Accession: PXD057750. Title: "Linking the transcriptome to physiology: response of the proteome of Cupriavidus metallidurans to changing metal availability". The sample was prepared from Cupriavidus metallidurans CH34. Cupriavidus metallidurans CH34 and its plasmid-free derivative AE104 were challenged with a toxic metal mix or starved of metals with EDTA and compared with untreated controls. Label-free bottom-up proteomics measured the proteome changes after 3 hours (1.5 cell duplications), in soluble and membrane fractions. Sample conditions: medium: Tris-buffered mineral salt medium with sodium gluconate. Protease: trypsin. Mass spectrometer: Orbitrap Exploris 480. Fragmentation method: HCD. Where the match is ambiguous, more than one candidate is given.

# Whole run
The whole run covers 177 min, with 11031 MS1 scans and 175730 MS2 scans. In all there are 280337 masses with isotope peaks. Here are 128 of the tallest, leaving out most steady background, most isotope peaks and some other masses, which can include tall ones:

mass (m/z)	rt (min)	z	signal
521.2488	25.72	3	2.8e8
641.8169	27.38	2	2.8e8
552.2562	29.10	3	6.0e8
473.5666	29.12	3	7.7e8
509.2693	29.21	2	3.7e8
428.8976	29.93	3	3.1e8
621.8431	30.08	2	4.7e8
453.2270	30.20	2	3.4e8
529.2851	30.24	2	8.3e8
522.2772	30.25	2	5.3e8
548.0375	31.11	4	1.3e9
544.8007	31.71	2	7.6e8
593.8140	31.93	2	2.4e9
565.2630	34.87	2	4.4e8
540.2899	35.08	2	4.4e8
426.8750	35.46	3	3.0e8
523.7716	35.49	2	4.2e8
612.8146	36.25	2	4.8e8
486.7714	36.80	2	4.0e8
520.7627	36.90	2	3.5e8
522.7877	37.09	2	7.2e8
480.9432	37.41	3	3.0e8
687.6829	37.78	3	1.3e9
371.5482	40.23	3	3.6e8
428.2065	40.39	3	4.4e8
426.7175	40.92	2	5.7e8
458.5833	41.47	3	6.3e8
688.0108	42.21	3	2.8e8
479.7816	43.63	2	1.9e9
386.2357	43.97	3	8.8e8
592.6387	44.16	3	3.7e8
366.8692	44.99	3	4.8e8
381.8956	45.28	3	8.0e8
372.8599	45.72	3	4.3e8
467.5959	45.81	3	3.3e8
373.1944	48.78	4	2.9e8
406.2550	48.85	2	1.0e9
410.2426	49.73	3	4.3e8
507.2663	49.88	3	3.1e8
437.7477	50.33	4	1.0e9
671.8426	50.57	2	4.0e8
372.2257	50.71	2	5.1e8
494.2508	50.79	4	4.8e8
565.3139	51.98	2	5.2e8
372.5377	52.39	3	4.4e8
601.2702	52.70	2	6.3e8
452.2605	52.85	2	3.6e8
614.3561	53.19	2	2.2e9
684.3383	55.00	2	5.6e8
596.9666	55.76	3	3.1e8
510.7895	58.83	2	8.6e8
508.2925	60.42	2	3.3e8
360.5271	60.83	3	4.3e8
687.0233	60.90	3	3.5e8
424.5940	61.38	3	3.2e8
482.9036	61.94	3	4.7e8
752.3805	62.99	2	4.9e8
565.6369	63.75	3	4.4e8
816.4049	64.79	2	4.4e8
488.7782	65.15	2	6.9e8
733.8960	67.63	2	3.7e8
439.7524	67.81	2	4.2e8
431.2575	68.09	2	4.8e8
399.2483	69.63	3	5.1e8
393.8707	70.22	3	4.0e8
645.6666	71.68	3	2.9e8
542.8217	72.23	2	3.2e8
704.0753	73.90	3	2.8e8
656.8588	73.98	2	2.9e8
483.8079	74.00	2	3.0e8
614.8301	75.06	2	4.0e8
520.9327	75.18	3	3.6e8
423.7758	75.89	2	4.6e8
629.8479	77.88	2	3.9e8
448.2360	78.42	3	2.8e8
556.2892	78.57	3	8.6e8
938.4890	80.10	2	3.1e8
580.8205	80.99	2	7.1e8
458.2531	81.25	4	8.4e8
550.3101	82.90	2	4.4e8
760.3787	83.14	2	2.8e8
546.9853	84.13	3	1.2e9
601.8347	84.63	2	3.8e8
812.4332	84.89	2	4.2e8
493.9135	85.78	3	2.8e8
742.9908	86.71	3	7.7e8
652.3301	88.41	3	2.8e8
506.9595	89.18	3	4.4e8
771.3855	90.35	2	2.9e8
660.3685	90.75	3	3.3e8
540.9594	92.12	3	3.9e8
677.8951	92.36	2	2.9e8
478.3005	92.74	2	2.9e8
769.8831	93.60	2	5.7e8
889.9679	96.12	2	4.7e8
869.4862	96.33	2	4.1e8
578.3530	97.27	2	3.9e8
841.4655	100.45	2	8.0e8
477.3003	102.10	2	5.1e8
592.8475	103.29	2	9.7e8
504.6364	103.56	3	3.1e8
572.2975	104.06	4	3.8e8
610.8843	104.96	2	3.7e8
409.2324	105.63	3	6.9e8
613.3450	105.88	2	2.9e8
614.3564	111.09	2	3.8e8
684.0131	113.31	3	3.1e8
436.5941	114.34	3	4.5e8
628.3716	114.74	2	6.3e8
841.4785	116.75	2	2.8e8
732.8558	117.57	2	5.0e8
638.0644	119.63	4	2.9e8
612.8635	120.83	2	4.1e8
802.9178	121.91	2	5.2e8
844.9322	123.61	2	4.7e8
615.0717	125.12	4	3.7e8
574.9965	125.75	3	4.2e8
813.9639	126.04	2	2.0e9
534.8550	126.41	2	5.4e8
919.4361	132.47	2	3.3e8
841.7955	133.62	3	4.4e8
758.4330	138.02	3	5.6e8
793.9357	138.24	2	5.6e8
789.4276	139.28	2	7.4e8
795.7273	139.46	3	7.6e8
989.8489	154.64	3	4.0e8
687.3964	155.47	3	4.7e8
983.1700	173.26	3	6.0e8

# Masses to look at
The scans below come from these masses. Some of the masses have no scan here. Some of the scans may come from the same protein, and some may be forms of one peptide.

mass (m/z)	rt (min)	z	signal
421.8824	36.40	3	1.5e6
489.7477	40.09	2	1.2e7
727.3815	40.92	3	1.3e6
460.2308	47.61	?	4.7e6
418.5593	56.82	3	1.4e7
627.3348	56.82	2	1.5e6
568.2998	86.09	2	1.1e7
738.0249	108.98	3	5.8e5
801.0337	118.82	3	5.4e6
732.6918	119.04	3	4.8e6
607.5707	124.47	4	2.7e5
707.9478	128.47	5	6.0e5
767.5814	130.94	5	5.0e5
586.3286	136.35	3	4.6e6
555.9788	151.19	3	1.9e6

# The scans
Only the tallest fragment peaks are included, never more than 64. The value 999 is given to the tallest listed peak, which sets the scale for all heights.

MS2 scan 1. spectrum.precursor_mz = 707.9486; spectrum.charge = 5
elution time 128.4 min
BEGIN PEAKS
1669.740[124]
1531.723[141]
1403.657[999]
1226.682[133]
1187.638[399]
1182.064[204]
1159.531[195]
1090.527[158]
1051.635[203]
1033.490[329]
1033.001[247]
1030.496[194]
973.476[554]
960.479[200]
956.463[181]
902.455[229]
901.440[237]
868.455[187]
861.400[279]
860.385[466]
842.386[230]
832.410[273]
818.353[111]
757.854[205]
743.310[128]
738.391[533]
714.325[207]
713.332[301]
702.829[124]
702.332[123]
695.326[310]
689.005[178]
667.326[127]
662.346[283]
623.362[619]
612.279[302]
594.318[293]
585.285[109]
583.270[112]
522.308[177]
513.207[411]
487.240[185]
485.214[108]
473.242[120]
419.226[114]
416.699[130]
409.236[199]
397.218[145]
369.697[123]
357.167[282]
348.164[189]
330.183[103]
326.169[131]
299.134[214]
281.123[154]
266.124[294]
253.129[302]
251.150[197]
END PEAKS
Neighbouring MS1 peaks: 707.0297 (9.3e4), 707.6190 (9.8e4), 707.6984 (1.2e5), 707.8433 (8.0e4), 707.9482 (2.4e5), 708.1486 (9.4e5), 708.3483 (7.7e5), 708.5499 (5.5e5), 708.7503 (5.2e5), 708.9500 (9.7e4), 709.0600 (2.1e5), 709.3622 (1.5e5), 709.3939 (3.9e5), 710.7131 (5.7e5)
Possible peptides: {"VTPDYHVTFLPSNPWIHQPFEEYDTLRPH": 0.90}
From: Phosphoribosyltransferase (PRTase) (Rmet_2095, Q1LLK2)
Annotation: y11 (1403.657), y5 (623.362), y6 (738.391), PDYH internal (513.207), b6-H2O (695.326), PDYHV internal (612.279), y2 (253.129), b6 (713.332), HQ internal (266.124), PWIHQ internal (662.346), b6++ (357.167), y16++ (1033.001), y7 (901.440), PSN internal (299.134), y12-NH3++ (757.854), y19++ (1182.064), y3 (409.236), IH internal (251.150), y9 (1159.531), y8 (1030.496), b6-H2O++ (348.164), y16+++ (689.005), y4 (522.308), PSN-H2O internal (281.123), y12 (1531.723), y11++ iso1 (702.829), y11++ (702.332), y6++ (369.697), SNPW internal (485.214)

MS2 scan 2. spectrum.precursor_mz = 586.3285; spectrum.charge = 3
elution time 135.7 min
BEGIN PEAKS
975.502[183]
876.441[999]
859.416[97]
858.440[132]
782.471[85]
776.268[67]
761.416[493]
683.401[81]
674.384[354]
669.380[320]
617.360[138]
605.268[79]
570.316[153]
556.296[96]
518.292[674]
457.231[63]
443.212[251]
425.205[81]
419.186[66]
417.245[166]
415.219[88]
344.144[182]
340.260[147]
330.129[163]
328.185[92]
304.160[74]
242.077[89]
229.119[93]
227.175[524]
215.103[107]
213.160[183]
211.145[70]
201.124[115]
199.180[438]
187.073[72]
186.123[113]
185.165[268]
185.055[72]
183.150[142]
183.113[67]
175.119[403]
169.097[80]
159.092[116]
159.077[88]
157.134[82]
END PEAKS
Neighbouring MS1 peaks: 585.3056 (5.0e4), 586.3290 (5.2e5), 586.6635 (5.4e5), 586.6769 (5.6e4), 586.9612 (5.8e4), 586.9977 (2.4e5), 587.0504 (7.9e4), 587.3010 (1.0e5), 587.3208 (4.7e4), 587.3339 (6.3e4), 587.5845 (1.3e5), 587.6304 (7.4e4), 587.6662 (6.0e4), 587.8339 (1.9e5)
Possible peptides: {"ILLVDDLVDSGVTLER": 0.99}
From: Phosphoribosyltransferase (PRTase) (Rmet_2095, Q1LLK2)
Annotation: y8 (876.441), y4 (518.292), b2 (227.175), y7 (761.416), a2 (199.180), y1 (175.119), y6 (674.384), b6 (669.380), LV-CO internal (185.165), LVDD internal (443.212), y9 (975.502), LV internal (213.160), DDL internal (344.144), y3 (417.245), VDD internal (330.129), b3 (340.260), y5 (617.360), y8-H2O (858.440), VT internal (201.124), VD internal (215.103), y8-NH3 (859.416), DL internal (229.119), LVD internal (328.185), LVDS internal (415.219), b7 (782.471), y2 (304.160), VT-H2O internal (183.113)

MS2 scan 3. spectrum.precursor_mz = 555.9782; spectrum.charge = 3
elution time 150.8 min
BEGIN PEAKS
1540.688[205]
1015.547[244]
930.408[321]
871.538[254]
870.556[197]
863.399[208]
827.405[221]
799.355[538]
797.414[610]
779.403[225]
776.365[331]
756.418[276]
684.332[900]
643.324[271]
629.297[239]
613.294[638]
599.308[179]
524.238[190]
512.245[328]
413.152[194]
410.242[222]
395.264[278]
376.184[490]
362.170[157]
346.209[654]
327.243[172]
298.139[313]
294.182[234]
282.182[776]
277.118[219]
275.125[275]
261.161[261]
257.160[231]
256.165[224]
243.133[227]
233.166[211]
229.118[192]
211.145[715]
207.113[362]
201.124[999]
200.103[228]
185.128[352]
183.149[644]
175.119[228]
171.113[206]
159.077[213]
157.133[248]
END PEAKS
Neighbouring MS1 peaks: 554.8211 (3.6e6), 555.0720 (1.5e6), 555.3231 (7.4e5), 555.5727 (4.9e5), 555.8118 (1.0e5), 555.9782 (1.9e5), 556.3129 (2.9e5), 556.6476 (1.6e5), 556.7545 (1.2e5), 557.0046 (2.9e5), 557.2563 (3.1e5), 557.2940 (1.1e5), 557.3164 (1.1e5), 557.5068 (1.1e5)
Possible peptides: {"IFDVPLAILATSSYR": 0.99}
From: Phosphoribosyltransferase (PRTase) (Rmet_2095, Q1LLK2)
Annotation: y6 (684.332), PLA internal (282.182), y5 (613.294), y7 (797.414), b3 (376.184), y4 (512.245), PLAI internal (395.264), b7 (756.418), b2 (261.161), y1 (175.119), y7-H2O (779.403), a2 (233.166), FDV internal (362.170)

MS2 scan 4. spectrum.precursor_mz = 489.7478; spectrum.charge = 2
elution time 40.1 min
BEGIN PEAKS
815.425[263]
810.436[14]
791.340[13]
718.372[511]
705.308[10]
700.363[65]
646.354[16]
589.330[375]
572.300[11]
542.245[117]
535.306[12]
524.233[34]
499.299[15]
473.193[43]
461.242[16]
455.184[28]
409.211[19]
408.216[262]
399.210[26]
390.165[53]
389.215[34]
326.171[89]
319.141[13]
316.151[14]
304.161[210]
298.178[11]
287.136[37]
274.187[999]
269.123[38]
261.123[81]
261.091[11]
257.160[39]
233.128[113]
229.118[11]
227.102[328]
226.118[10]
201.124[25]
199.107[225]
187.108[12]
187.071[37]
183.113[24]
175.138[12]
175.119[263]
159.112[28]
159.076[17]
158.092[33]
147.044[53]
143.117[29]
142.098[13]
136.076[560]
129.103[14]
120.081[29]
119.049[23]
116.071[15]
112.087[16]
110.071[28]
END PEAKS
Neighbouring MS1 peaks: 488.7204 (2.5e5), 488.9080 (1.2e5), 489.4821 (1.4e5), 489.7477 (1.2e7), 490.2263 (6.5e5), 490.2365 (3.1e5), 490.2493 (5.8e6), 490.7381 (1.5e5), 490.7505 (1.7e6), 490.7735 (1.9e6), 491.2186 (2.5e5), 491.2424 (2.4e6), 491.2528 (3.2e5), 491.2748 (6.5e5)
Possible peptides: {"YPEVTDVR": 0.99}
From: Phosphoribosyltransferase (PRTase) (Rmet_2095, Q1LLK2)
Annotation: y2 (274.187), imm(Y) (136.076), y6 (718.372), y5 (589.330), PE internal (227.102), y7 (815.425), y1 (175.119), y7++ (408.216), PE-CO internal (199.107), PEVTD internal (542.245), a2 (233.128), PEV internal (326.171), b2 (261.123), y6-H2O (700.363), b3 (390.165), y2-NH3 (257.160), y3 (389.215), y1-NH3 (158.092), y7-H2O++ (399.210), VT internal (201.124), VT-H2O internal (183.113), imm(R-NH3) (112.087), VTD internal (316.151), y5-NH3 (572.300), EV internal (229.118), b6 (705.308)

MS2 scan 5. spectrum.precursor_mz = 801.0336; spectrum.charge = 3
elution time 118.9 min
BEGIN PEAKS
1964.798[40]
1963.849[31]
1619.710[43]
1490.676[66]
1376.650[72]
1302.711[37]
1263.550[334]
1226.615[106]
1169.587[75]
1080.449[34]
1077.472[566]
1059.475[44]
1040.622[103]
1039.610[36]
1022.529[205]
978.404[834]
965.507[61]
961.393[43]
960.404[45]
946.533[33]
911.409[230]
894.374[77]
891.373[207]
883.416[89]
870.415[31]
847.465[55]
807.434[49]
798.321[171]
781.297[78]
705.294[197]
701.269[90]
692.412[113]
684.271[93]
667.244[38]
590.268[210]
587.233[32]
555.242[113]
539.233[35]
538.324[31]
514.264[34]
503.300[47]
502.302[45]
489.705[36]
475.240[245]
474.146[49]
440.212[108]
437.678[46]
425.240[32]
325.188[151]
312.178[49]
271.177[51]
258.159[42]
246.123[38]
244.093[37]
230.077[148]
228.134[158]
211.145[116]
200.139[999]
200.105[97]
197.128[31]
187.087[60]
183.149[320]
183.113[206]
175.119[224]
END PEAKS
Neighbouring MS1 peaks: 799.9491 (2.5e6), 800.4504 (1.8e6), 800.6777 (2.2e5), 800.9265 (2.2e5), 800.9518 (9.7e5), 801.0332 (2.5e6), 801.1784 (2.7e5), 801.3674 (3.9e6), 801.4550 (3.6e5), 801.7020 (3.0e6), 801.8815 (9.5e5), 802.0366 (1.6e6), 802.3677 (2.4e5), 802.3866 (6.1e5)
Possible peptides: {"NLPINDDENLWVSWDDYHR": 0.99}
From: Phosphoribosyltransferase (PRTase) (Rmet_2095, Q1LLK2)
Annotation: a2 (200.139), y7 (978.404), y8 (1077.472), y9 (1263.550), LP-CO internal (183.149), y3 (475.240), b8 (911.409), y1 (175.119), y4 (590.268), y6 (891.373), y5 (705.294), b2 (228.134), b3 (325.188), ND internal (230.077), LP internal (211.145), PINDD internal (555.242), PIND internal (440.212), a8 (883.416), b8-NH3 (894.374), y10 (1376.650), y11 (1490.676), y2 (312.178), NDDE internal (474.146), y6-NH3++ (437.678), y7-H2O (960.404), y12 (1619.710), EN internal (244.093), y7++ (489.705)

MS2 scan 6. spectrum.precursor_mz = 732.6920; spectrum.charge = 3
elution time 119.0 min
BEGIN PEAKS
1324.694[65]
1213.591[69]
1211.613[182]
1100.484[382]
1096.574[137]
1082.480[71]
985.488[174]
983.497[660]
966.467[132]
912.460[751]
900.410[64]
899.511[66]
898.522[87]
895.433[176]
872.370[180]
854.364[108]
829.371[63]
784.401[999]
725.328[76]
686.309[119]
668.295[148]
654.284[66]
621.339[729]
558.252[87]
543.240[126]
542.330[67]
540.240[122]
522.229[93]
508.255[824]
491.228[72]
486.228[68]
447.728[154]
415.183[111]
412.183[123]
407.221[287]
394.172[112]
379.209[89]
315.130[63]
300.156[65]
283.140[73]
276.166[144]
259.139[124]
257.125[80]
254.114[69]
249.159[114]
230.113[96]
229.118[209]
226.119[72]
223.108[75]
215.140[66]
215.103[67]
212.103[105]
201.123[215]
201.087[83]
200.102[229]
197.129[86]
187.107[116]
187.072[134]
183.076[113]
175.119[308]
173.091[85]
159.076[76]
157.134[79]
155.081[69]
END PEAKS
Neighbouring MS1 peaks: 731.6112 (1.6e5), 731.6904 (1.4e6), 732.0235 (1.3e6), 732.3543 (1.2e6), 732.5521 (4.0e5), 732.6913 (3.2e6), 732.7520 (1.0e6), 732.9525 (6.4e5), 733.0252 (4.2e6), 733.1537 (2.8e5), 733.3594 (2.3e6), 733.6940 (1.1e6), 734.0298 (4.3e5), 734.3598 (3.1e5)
Possible peptides: {"EAAGTQQGELDIAQYITMTR": 0.99}
From: Phosphoribosyltransferase (PRTase) (Rmet_2095, Q1LLK2)
Annotation: y6 (784.401), y4 (508.255), y7 (912.460), y5 (621.339), y8 (983.497), b11 (1100.484), y1 (175.119), AQ internal (200.102), LD-CO internal (201.123), LD internal (229.118), y10 (1211.613), b9 (872.370), y7-NH3 (895.433), y7-H2O++ (447.728), b7-H2O (668.295), y2 (276.166), y9 (1096.574), GE internal (187.072), y8-NH3 (966.467), y2-NH3 (259.139), b5-H2O (412.183), b6-H2O (540.240), b7 (686.309), b2-H2O (183.076), GELD internal (415.183), b9-H2O (854.364), TQ-H2O internal (212.103), TQ internal (230.113), b6 (558.252), IT-H2O internal (197.129), a2 (173.091), b2 (201.087), QQ internal (257.125), GT internal (159.076), b8-H2O (725.328), y4-NH3 (491.228), b11-H2O (1082.480), b3-H2O (254.114), IT internal (215.140), y11 (1324.694), GEL internal (300.156), QGE internal (315.130)

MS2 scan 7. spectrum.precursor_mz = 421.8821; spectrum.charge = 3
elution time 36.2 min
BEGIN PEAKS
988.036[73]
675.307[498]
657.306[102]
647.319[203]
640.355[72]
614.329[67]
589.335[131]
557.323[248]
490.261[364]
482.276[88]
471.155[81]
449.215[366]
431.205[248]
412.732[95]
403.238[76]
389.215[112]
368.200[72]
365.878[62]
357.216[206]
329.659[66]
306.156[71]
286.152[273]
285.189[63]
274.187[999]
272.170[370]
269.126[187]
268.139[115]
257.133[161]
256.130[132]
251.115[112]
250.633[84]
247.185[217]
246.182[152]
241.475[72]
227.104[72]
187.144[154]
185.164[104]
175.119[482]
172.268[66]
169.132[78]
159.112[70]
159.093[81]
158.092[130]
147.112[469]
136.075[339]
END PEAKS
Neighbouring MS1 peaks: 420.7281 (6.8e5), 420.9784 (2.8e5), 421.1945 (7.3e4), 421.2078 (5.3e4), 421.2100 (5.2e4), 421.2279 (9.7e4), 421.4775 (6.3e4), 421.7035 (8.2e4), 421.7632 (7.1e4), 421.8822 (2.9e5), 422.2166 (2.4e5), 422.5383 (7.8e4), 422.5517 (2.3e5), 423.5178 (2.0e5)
Against scan 4, this peptide measures about 285.14 Da heavier. Recurring here: scan 4's y1, y2, y3 and y5. Moved by the same mass: that scan's b3 to 675.307 (b5 here).
Possible peptides: {"ERYPEVTDVR": 0.99}
From: Phosphoribosyltransferase (PRTase) (Rmet_2095, Q1LLK2)
Annotation: y2 (274.187), b5 (675.307), y1 (175.119), b3 (449.215), y4 (490.261), imm(Y) (136.075), b2 (286.152), b3-H2O (431.205), a5 (647.319), b2-NH3 (269.126), y5 (589.335), y1-NH3 (158.092), b2-H2O (268.139), y3 (389.215), b5-H2O (657.306), PE internal (227.104)

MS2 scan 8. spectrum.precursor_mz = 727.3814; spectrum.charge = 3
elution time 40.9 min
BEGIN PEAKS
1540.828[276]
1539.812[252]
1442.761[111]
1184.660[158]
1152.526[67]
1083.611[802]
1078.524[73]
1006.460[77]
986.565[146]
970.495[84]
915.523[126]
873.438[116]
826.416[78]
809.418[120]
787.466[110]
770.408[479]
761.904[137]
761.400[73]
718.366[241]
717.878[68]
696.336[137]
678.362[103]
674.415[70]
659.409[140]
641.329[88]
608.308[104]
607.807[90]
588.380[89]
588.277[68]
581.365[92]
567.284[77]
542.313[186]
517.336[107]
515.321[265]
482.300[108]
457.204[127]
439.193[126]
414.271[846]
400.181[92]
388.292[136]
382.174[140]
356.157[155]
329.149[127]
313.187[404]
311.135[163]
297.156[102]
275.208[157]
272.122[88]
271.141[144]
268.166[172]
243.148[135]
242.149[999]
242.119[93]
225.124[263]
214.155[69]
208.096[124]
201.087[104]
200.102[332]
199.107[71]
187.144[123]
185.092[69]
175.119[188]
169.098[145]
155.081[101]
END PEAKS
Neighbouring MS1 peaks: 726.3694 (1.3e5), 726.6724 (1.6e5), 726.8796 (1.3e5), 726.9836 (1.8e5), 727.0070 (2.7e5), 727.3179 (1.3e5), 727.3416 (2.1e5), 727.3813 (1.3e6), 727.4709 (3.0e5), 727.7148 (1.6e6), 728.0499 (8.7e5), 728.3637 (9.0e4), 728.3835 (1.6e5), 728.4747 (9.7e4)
Possible peptides: {"LQAAGAEPSGNTPAQQAAEIKK": 0.75, "other": 0.25}
Annotation: b2 (242.149), y10 (1083.611), y15++ (770.408), b3 (313.187), QA internal (200.102), y15 iso1 (1540.828), b2-NH3 (225.124), y15 (1539.812), y10++ (542.313), y11 (1184.660), y2 (275.208), PSGN internal (356.157), y9 (986.565), PA internal (169.098), QAA internal (271.141), y6 (659.409), y15-NH3++ (761.904), y3 (388.292), PSGNT internal (457.204), y8 (915.523), y14 (1442.761), y7 (787.466), y4 (517.336), AE internal (201.087), y13++ (678.362), PAQ internal (297.156), QAAE internal (400.181), y5 (588.380), AAE internal (272.122), b7 (641.329), y16-NH3++ (826.416), y15-H2O++ (761.400), TP internal (199.107), PS internal (185.092), a2 (214.155)

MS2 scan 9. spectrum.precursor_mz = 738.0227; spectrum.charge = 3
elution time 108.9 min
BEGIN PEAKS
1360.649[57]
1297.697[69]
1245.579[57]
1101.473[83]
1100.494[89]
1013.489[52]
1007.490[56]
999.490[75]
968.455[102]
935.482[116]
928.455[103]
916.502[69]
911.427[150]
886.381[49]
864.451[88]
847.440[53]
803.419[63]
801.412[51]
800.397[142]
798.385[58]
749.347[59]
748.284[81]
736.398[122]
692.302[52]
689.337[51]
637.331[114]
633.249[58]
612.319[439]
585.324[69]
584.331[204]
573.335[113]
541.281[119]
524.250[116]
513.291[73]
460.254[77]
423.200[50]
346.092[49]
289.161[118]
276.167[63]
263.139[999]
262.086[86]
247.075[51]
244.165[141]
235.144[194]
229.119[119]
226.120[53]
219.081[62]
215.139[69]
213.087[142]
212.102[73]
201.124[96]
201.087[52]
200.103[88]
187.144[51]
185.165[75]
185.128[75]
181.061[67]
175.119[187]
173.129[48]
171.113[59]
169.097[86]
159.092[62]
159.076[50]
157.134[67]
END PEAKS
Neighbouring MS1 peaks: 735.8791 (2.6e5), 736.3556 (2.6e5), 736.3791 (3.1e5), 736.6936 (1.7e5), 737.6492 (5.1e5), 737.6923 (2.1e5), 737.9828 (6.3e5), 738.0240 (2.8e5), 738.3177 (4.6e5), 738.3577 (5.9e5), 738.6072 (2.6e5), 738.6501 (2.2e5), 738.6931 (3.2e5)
Against scan 6, this peptide measures about 15.99 Da heavier. The peaks in common include scan 6's b2, b11, y1 and y2. Moved by the same mass: that scan's y4 to 524.250, y5 to 637.331, y6 to 800.397, y7 to 928.455, y8 to 999.490.
Possible peptides: {"EAAGTQQGELDIAQYITM(ox)TR": 0.99}
From: Phosphoribosyltransferase (PRTase) (Rmet_2095, Q1LLK2)
Annotation: y1 (175.119), y7-NH3 (911.427), y6 (800.397), y6-CH4SO (736.398), y4 (524.250), y5 (637.331), y5-CH4SO (573.335), y7 (928.455), b11 (1100.494), y4-CH4SO (460.254), y8 (999.490), y3++ (212.102), y2 (276.167), b2 (201.087), y3 (423.200)

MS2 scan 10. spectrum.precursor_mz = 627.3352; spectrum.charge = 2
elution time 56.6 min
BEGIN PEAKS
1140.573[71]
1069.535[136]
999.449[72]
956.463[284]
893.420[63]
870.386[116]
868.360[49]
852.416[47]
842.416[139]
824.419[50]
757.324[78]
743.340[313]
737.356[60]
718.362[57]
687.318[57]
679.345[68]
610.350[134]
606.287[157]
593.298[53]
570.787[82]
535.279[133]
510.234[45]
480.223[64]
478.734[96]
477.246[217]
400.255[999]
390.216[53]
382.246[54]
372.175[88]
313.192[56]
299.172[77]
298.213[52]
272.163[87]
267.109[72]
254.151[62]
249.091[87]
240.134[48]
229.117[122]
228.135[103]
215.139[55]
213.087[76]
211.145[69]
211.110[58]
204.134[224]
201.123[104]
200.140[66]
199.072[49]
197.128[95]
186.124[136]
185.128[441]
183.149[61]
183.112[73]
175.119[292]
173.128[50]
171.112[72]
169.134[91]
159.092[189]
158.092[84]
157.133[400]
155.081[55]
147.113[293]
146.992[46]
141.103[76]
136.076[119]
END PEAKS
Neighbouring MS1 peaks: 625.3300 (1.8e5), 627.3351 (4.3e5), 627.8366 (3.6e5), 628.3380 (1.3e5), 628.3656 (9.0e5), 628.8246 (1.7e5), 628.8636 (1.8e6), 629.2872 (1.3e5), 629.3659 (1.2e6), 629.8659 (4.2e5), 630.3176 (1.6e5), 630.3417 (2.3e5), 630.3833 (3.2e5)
Possible peptides: {"LALNVHESGWK": 0.95}
From: Phosphoribosyltransferase (PRTase) (Rmet_2095, Q1LLK2)
Annotation: b2 (185.128), a2 (157.133), y6 (743.340), y1 (147.113), y8 (956.463), y4 (477.246), imm(W) (159.092), y5 (606.287), y7 (842.416), y9 (1069.535), y9++ (535.279), LN internal (228.135), y8++ (478.734), y6++ (372.175), y10++ (570.787), ALN internal (299.172), HE internal (267.109), y10 (1140.573), LN-CO internal (200.140), NVHE internal (480.223), y3 (390.216), b3 (298.213), y7-H2O (824.419)

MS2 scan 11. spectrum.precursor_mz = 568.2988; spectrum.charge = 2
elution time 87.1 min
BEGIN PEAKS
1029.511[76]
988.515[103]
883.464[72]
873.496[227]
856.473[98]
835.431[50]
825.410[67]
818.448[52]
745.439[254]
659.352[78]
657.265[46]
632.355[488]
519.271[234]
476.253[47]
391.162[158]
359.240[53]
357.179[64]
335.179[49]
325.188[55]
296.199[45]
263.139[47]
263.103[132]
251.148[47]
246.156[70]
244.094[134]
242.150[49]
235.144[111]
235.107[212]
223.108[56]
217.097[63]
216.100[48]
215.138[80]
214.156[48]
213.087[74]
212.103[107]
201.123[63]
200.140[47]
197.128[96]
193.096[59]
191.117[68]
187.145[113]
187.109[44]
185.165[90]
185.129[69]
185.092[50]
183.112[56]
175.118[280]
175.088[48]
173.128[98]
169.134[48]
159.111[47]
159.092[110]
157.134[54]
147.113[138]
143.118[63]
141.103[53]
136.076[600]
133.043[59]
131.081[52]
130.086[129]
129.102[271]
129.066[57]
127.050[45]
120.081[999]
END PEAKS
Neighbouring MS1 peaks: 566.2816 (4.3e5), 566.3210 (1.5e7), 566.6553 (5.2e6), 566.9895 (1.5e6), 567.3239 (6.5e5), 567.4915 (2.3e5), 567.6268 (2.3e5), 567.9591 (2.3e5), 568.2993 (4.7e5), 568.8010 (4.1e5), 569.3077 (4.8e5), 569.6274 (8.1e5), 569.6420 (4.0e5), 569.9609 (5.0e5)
Possible peptides: {"FDQILC(cam)LAR": 0.99}
From: Phosphoribosyltransferase (PRTase) (Rmet_2095, Q1LLK2)
Annotation: imm(F) (120.081), y5 (632.355), y1 (175.118), y6 (745.439), y4 (519.271), y7 (873.496), a2 (235.107), b3 (391.162), DQ internal (244.094), b2 (263.103), y8 (988.515), y7-NH3 (856.473), y2 (246.156), LA internal (185.129), DQI internal (357.179), imm(C(cam)) (133.043), LA-CO internal (157.134), y3 (359.240), QI internal (242.150), QI-CO internal (214.156), DQ-CO internal (216.100)

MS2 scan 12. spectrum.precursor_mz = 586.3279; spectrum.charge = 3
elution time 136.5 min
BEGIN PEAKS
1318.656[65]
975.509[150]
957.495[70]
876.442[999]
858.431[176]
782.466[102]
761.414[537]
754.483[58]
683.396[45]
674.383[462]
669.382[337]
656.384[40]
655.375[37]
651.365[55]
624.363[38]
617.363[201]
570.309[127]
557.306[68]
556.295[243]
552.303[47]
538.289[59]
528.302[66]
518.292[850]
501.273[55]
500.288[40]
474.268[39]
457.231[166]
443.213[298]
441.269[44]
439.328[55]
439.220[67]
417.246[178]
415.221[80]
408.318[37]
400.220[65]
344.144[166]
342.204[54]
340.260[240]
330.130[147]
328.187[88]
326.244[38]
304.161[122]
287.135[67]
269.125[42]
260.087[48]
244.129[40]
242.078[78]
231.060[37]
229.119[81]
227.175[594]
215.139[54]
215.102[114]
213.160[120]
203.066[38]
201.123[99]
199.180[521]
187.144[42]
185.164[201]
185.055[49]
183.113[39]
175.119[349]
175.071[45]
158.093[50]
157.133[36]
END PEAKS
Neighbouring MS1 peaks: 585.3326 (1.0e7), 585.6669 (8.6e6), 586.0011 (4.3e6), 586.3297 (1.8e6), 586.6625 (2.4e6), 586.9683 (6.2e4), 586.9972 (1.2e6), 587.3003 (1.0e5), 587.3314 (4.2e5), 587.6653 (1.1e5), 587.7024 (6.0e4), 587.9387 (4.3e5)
Same precursor as scan 2. The peaks in common include scan 2's y2, y3, y4, y5, y6, y7, y8 and y9.
Possible peptides: {"ILLVDDLVDSGVTLER": 0.99}
From: Phosphoribosyltransferase (PRTase) (Rmet_2095, Q1LLK2)
Annotation: y8 (876.442), y4 (518.292), b2 (227.175), y7 (761.414), a2 (199.180), y6 (674.383), y1 (175.119), b6 (669.382), LVDD internal (443.213), b3 (340.260), LV-CO internal (185.164), y5 (617.363), y3 (417.246), y8-H2O (858.431), DDL internal (344.144), y9 (975.509), VDD internal (330.130), y2 (304.161), LV internal (213.160), VD internal (215.102), b7 (782.466), VT internal (201.123), LVD internal (328.187), DL internal (229.119), LVDS internal (415.221), DSG-H2O internal (242.078), y9-H2O (957.495), y2-NH3 (287.135), y12 (1318.656), y3-NH3 (400.220), b4 (439.328), b6-H2O (651.365), TL internal (215.139), y1-NH3 (158.093), DS-H2O internal (185.055), DSG internal (260.087), DS-CO internal (175.071), LLVD internal (441.269), TL-CO internal (187.144), y4-H2O (500.288), SGV internal (244.129), VT-H2O internal (183.113), LLV internal (326.244), DS internal (203.066), DD internal (231.060)

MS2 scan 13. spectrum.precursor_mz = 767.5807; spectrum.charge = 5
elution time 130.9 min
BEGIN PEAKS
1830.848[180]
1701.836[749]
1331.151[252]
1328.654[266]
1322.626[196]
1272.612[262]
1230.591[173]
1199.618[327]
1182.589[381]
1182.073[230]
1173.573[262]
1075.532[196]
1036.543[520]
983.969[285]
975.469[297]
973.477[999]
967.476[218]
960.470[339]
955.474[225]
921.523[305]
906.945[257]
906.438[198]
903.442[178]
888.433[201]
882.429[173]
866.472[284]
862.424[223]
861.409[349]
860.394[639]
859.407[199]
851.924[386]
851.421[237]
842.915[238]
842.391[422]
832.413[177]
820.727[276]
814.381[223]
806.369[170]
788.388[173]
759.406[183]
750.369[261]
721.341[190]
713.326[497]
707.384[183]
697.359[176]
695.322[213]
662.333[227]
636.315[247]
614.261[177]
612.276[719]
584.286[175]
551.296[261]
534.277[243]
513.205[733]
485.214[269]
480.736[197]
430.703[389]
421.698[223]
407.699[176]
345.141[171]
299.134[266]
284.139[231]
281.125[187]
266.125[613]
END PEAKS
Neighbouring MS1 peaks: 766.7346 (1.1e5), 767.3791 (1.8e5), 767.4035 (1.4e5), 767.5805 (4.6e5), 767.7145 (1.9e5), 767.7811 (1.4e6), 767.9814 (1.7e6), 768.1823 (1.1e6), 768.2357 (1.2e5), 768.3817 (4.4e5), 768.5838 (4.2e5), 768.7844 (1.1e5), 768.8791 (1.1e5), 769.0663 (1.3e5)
Against scan 1, the neutral mass is about 298.16 Da heavier. Shared peaks include scan 1's b6. Shifted by that mass: scan 1's y2 to 551.296 (y5 here), y3 to 707.384 (y6 here), y5 to 921.523 (y8 here), y6 to 1036.543 (y9 here), y7 to 1199.618 (y10 here).
Possible peptides: {"VTPDYHVTFLPSNPWIHQPFEEYDTLRPHNLA": 0.90}
From: Phosphoribosyltransferase (PRTase) (Rmet_2095, Q1LLK2)
Annotation: y14 (1701.836), PDYH internal (513.205), PDYHV internal (612.276), y9 (1036.543), b6 (713.326), y14++ iso1 (851.924), y10-NH3 (1182.589), y10 (1199.618), y8 (921.523), y16-NH3++ (975.469), y16++ (983.969), SNPW internal (485.214), PSN internal (299.134), y11 (1328.654), b10 (1173.573), y5 (551.296), y15-NH3++ (906.945), y22++ (1331.151), y5-NH3 (534.277), y14-NH3++ (842.915), y14++ (851.421), y19++ (1182.073), b6-H2O (695.322), y15-H2O++ (906.438), y22-NH3++ (1322.626), PSN-H2O internal (281.125), y6 (707.384), y19+++ (788.388), y20-NH3++ (1230.591)

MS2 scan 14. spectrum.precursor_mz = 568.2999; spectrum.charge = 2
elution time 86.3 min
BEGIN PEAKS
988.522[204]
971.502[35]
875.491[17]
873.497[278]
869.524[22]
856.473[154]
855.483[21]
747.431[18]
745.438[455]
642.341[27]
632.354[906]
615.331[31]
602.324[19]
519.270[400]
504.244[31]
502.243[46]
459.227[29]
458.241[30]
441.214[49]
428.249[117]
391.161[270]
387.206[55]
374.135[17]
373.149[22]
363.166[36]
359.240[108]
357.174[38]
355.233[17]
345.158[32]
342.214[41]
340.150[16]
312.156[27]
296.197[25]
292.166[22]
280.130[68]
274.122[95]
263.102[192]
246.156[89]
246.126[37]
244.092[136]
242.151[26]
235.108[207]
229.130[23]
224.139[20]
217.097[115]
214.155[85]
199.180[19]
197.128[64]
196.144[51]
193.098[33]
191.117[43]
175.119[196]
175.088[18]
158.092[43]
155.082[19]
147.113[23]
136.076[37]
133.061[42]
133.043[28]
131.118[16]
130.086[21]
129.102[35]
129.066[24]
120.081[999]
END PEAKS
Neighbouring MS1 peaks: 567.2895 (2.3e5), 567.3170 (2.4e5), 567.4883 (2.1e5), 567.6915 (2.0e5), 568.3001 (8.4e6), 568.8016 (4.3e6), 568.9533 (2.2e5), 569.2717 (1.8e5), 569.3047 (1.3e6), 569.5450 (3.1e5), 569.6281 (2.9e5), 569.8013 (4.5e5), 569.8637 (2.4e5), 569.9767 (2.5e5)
The same precursor as scan 11. Recurring here: scan 11's y1, y2, y3, y4, y5, y6, y7 and y8.
Possible peptides: {"FDQILC(cam)LAR": 0.99}
From: Phosphoribosyltransferase (PRTase) (Rmet_2095, Q1LLK2)
Annotation: imm(F) (120.081), y5 (632.354), y6 (745.438), y4 (519.270), y7 (873.497), b3 (391.161), a2 (235.108), y8 (988.522), y1 (175.119), b2 (263.102), y7-NH3 (856.473), DQ internal (244.092), y3 (359.240), LC(cam) internal (274.122), y2 (246.156), QI-CO internal (214.155), ILC(cam) internal (387.206), y4-NH3 (502.243), y1-NH3 (158.092), y3-NH3 (342.214), DQI internal (357.174), LC(cam)-CO internal (246.126), a3 (363.166), y8-NH3 (971.502), C(cam)LA internal (345.158), b4 (504.244), y5-NH3 (615.331), LC(cam)LA internal (458.241), imm(C(cam)) (133.043), QI internal (242.151), y2-NH3 (229.130), b3-H2O (373.149), QIL internal (355.233), b3-NH3 (374.135)

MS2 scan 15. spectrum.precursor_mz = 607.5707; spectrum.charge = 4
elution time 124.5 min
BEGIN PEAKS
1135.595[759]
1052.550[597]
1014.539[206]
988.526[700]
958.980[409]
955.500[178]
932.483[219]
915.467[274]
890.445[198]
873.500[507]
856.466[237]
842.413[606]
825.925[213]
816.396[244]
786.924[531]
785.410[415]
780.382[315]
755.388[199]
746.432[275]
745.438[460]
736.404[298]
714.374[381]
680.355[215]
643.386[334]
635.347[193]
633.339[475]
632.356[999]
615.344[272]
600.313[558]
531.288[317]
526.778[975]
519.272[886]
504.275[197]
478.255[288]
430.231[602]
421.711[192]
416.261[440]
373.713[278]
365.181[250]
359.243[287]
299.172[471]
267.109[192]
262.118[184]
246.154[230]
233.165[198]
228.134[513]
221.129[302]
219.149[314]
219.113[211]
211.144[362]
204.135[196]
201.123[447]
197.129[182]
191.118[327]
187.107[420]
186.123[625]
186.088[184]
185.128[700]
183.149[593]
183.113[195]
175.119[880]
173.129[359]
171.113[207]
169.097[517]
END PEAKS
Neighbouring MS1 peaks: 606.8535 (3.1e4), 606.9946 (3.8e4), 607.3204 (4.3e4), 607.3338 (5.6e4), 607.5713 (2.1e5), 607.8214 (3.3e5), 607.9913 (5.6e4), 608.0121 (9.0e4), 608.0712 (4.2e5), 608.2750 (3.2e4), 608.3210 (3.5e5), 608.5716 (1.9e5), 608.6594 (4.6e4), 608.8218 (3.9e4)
Compared with scan 14, the neutral mass is about 1291.67 Da heavier. Recurring here: scan 14's y1, y2, y3, y4, y5, y6, y7 and y8.
Possible peptides: {"LALNVHESGWK(cam)FDQILC(cam)LAR": 0.70, "other": 0.30}
From: Phosphoribosyltransferase (PRTase) (Rmet_2095, Q1LLK2), if the peptide is right
Annotation: y5 (632.356), y4 (519.272), y1 (175.119), y9 (1135.595), b2 (185.128), y8 (988.526), y7 (873.500), ALN internal (299.172), y6 (745.438), y15++ (958.980), y3 (359.243), y7-NH3 (856.466), y2 (246.154), y13++ (825.925), y14++ (890.445)

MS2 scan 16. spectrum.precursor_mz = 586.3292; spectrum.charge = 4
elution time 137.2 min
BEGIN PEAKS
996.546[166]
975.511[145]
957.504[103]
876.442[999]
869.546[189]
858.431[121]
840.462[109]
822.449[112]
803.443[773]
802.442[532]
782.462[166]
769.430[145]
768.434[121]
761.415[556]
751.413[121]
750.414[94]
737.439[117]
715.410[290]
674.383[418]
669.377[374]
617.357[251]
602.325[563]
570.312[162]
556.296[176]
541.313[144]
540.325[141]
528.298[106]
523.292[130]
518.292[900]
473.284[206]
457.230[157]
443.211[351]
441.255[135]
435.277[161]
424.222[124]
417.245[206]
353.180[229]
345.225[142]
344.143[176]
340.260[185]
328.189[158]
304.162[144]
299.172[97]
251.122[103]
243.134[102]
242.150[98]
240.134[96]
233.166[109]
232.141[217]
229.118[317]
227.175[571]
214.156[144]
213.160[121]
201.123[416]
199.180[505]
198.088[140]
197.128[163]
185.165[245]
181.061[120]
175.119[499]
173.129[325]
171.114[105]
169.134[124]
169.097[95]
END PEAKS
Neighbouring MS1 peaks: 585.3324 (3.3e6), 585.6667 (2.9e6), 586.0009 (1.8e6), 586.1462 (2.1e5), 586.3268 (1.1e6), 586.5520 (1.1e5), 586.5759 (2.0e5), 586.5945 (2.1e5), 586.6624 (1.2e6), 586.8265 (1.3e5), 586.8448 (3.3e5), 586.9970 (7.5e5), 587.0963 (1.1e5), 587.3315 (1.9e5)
Possible peptides: {"GNLSGRILLVDDLVDSGVTLER as its M+1 isotope": 0.85, "other": 0.15}
From: Phosphoribosyltransferase (PRTase) (Rmet_2095, Q1LLK2)
Annotation: y8 (876.442), y4 (518.292), y7 (761.415), y1 (175.119), y6 (674.383), LVDD internal (443.211), y5 (617.357), y3 (417.245), ILL internal (340.260), DDL internal (344.143), LVD internal (328.189), y9 (975.511), y2 (304.162), y8-H2O (858.431), y15++ (822.449), y9-H2O (957.504)

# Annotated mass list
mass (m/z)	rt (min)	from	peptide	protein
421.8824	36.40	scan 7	ERYPEVTDVR	Phosphoribosyltransferase (PRTase) (Q1LLK2)
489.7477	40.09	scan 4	YPEVTDVR	Phosphoribosyltransferase (PRTase) (Q1LLK2)
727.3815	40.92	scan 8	LQAAGAEPSGNTPAQQAAEIKK (uncertain)	-
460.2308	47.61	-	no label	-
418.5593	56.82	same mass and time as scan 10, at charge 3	LALNVHESGWK	Phosphoribosyltransferase (PRTase) (Q1LLK2)
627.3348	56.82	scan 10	LALNVHESGWK	Phosphoribosyltransferase (PRTase) (Q1LLK2)
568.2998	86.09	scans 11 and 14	FDQILC(cam)LAR	Phosphoribosyltransferase (PRTase) (Q1LLK2)
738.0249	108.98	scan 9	EAAGTQQGELDIAQYITM(ox)TR	Phosphoribosyltransferase (PRTase) (Q1LLK2)
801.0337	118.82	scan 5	NLPINDDENLWVSWDDYHR	Phosphoribosyltransferase (PRTase) (Q1LLK2)
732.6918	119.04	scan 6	EAAGTQQGELDIAQYITMTR	Phosphoribosyltransferase (PRTase) (Q1LLK2)
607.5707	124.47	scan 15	LALNVHESGWK(cam)FDQILC(cam)LAR (uncertain)	Phosphoribosyltransferase (PRTase) (Q1LLK2), if the peptide is right
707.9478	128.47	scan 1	VTPDYHVTFLPSNPWIHQPFEEYDTLRPH	Phosphoribosyltransferase (PRTase) (Q1LLK2)
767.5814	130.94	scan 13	VTPDYHVTFLPSNPWIHQPFEEYDTLRPHNLA	Phosphoribosyltransferase (PRTase) (Q1LLK2)
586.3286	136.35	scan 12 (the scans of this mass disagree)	ILLVDDLVDSGVTLER	Phosphoribosyltransferase (PRTase) (Q1LLK2)
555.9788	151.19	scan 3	IFDVPLAILATSSYR	Phosphoribosyltransferase (PRTase) (Q1LLK2)

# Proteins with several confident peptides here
- Scans 1, 2, 3, 4, 5, 6, 7, 9, 10, 11, 12, 13, 14 and 16: 11 peptides of Phosphoribosyltransferase (PRTase) (Rmet_2095, Q1LLK2). These scans cover residues 15-33, 38-57, 69-125, 132-141 and 153-184 of its 202 residues. Scan 15 may belong here too.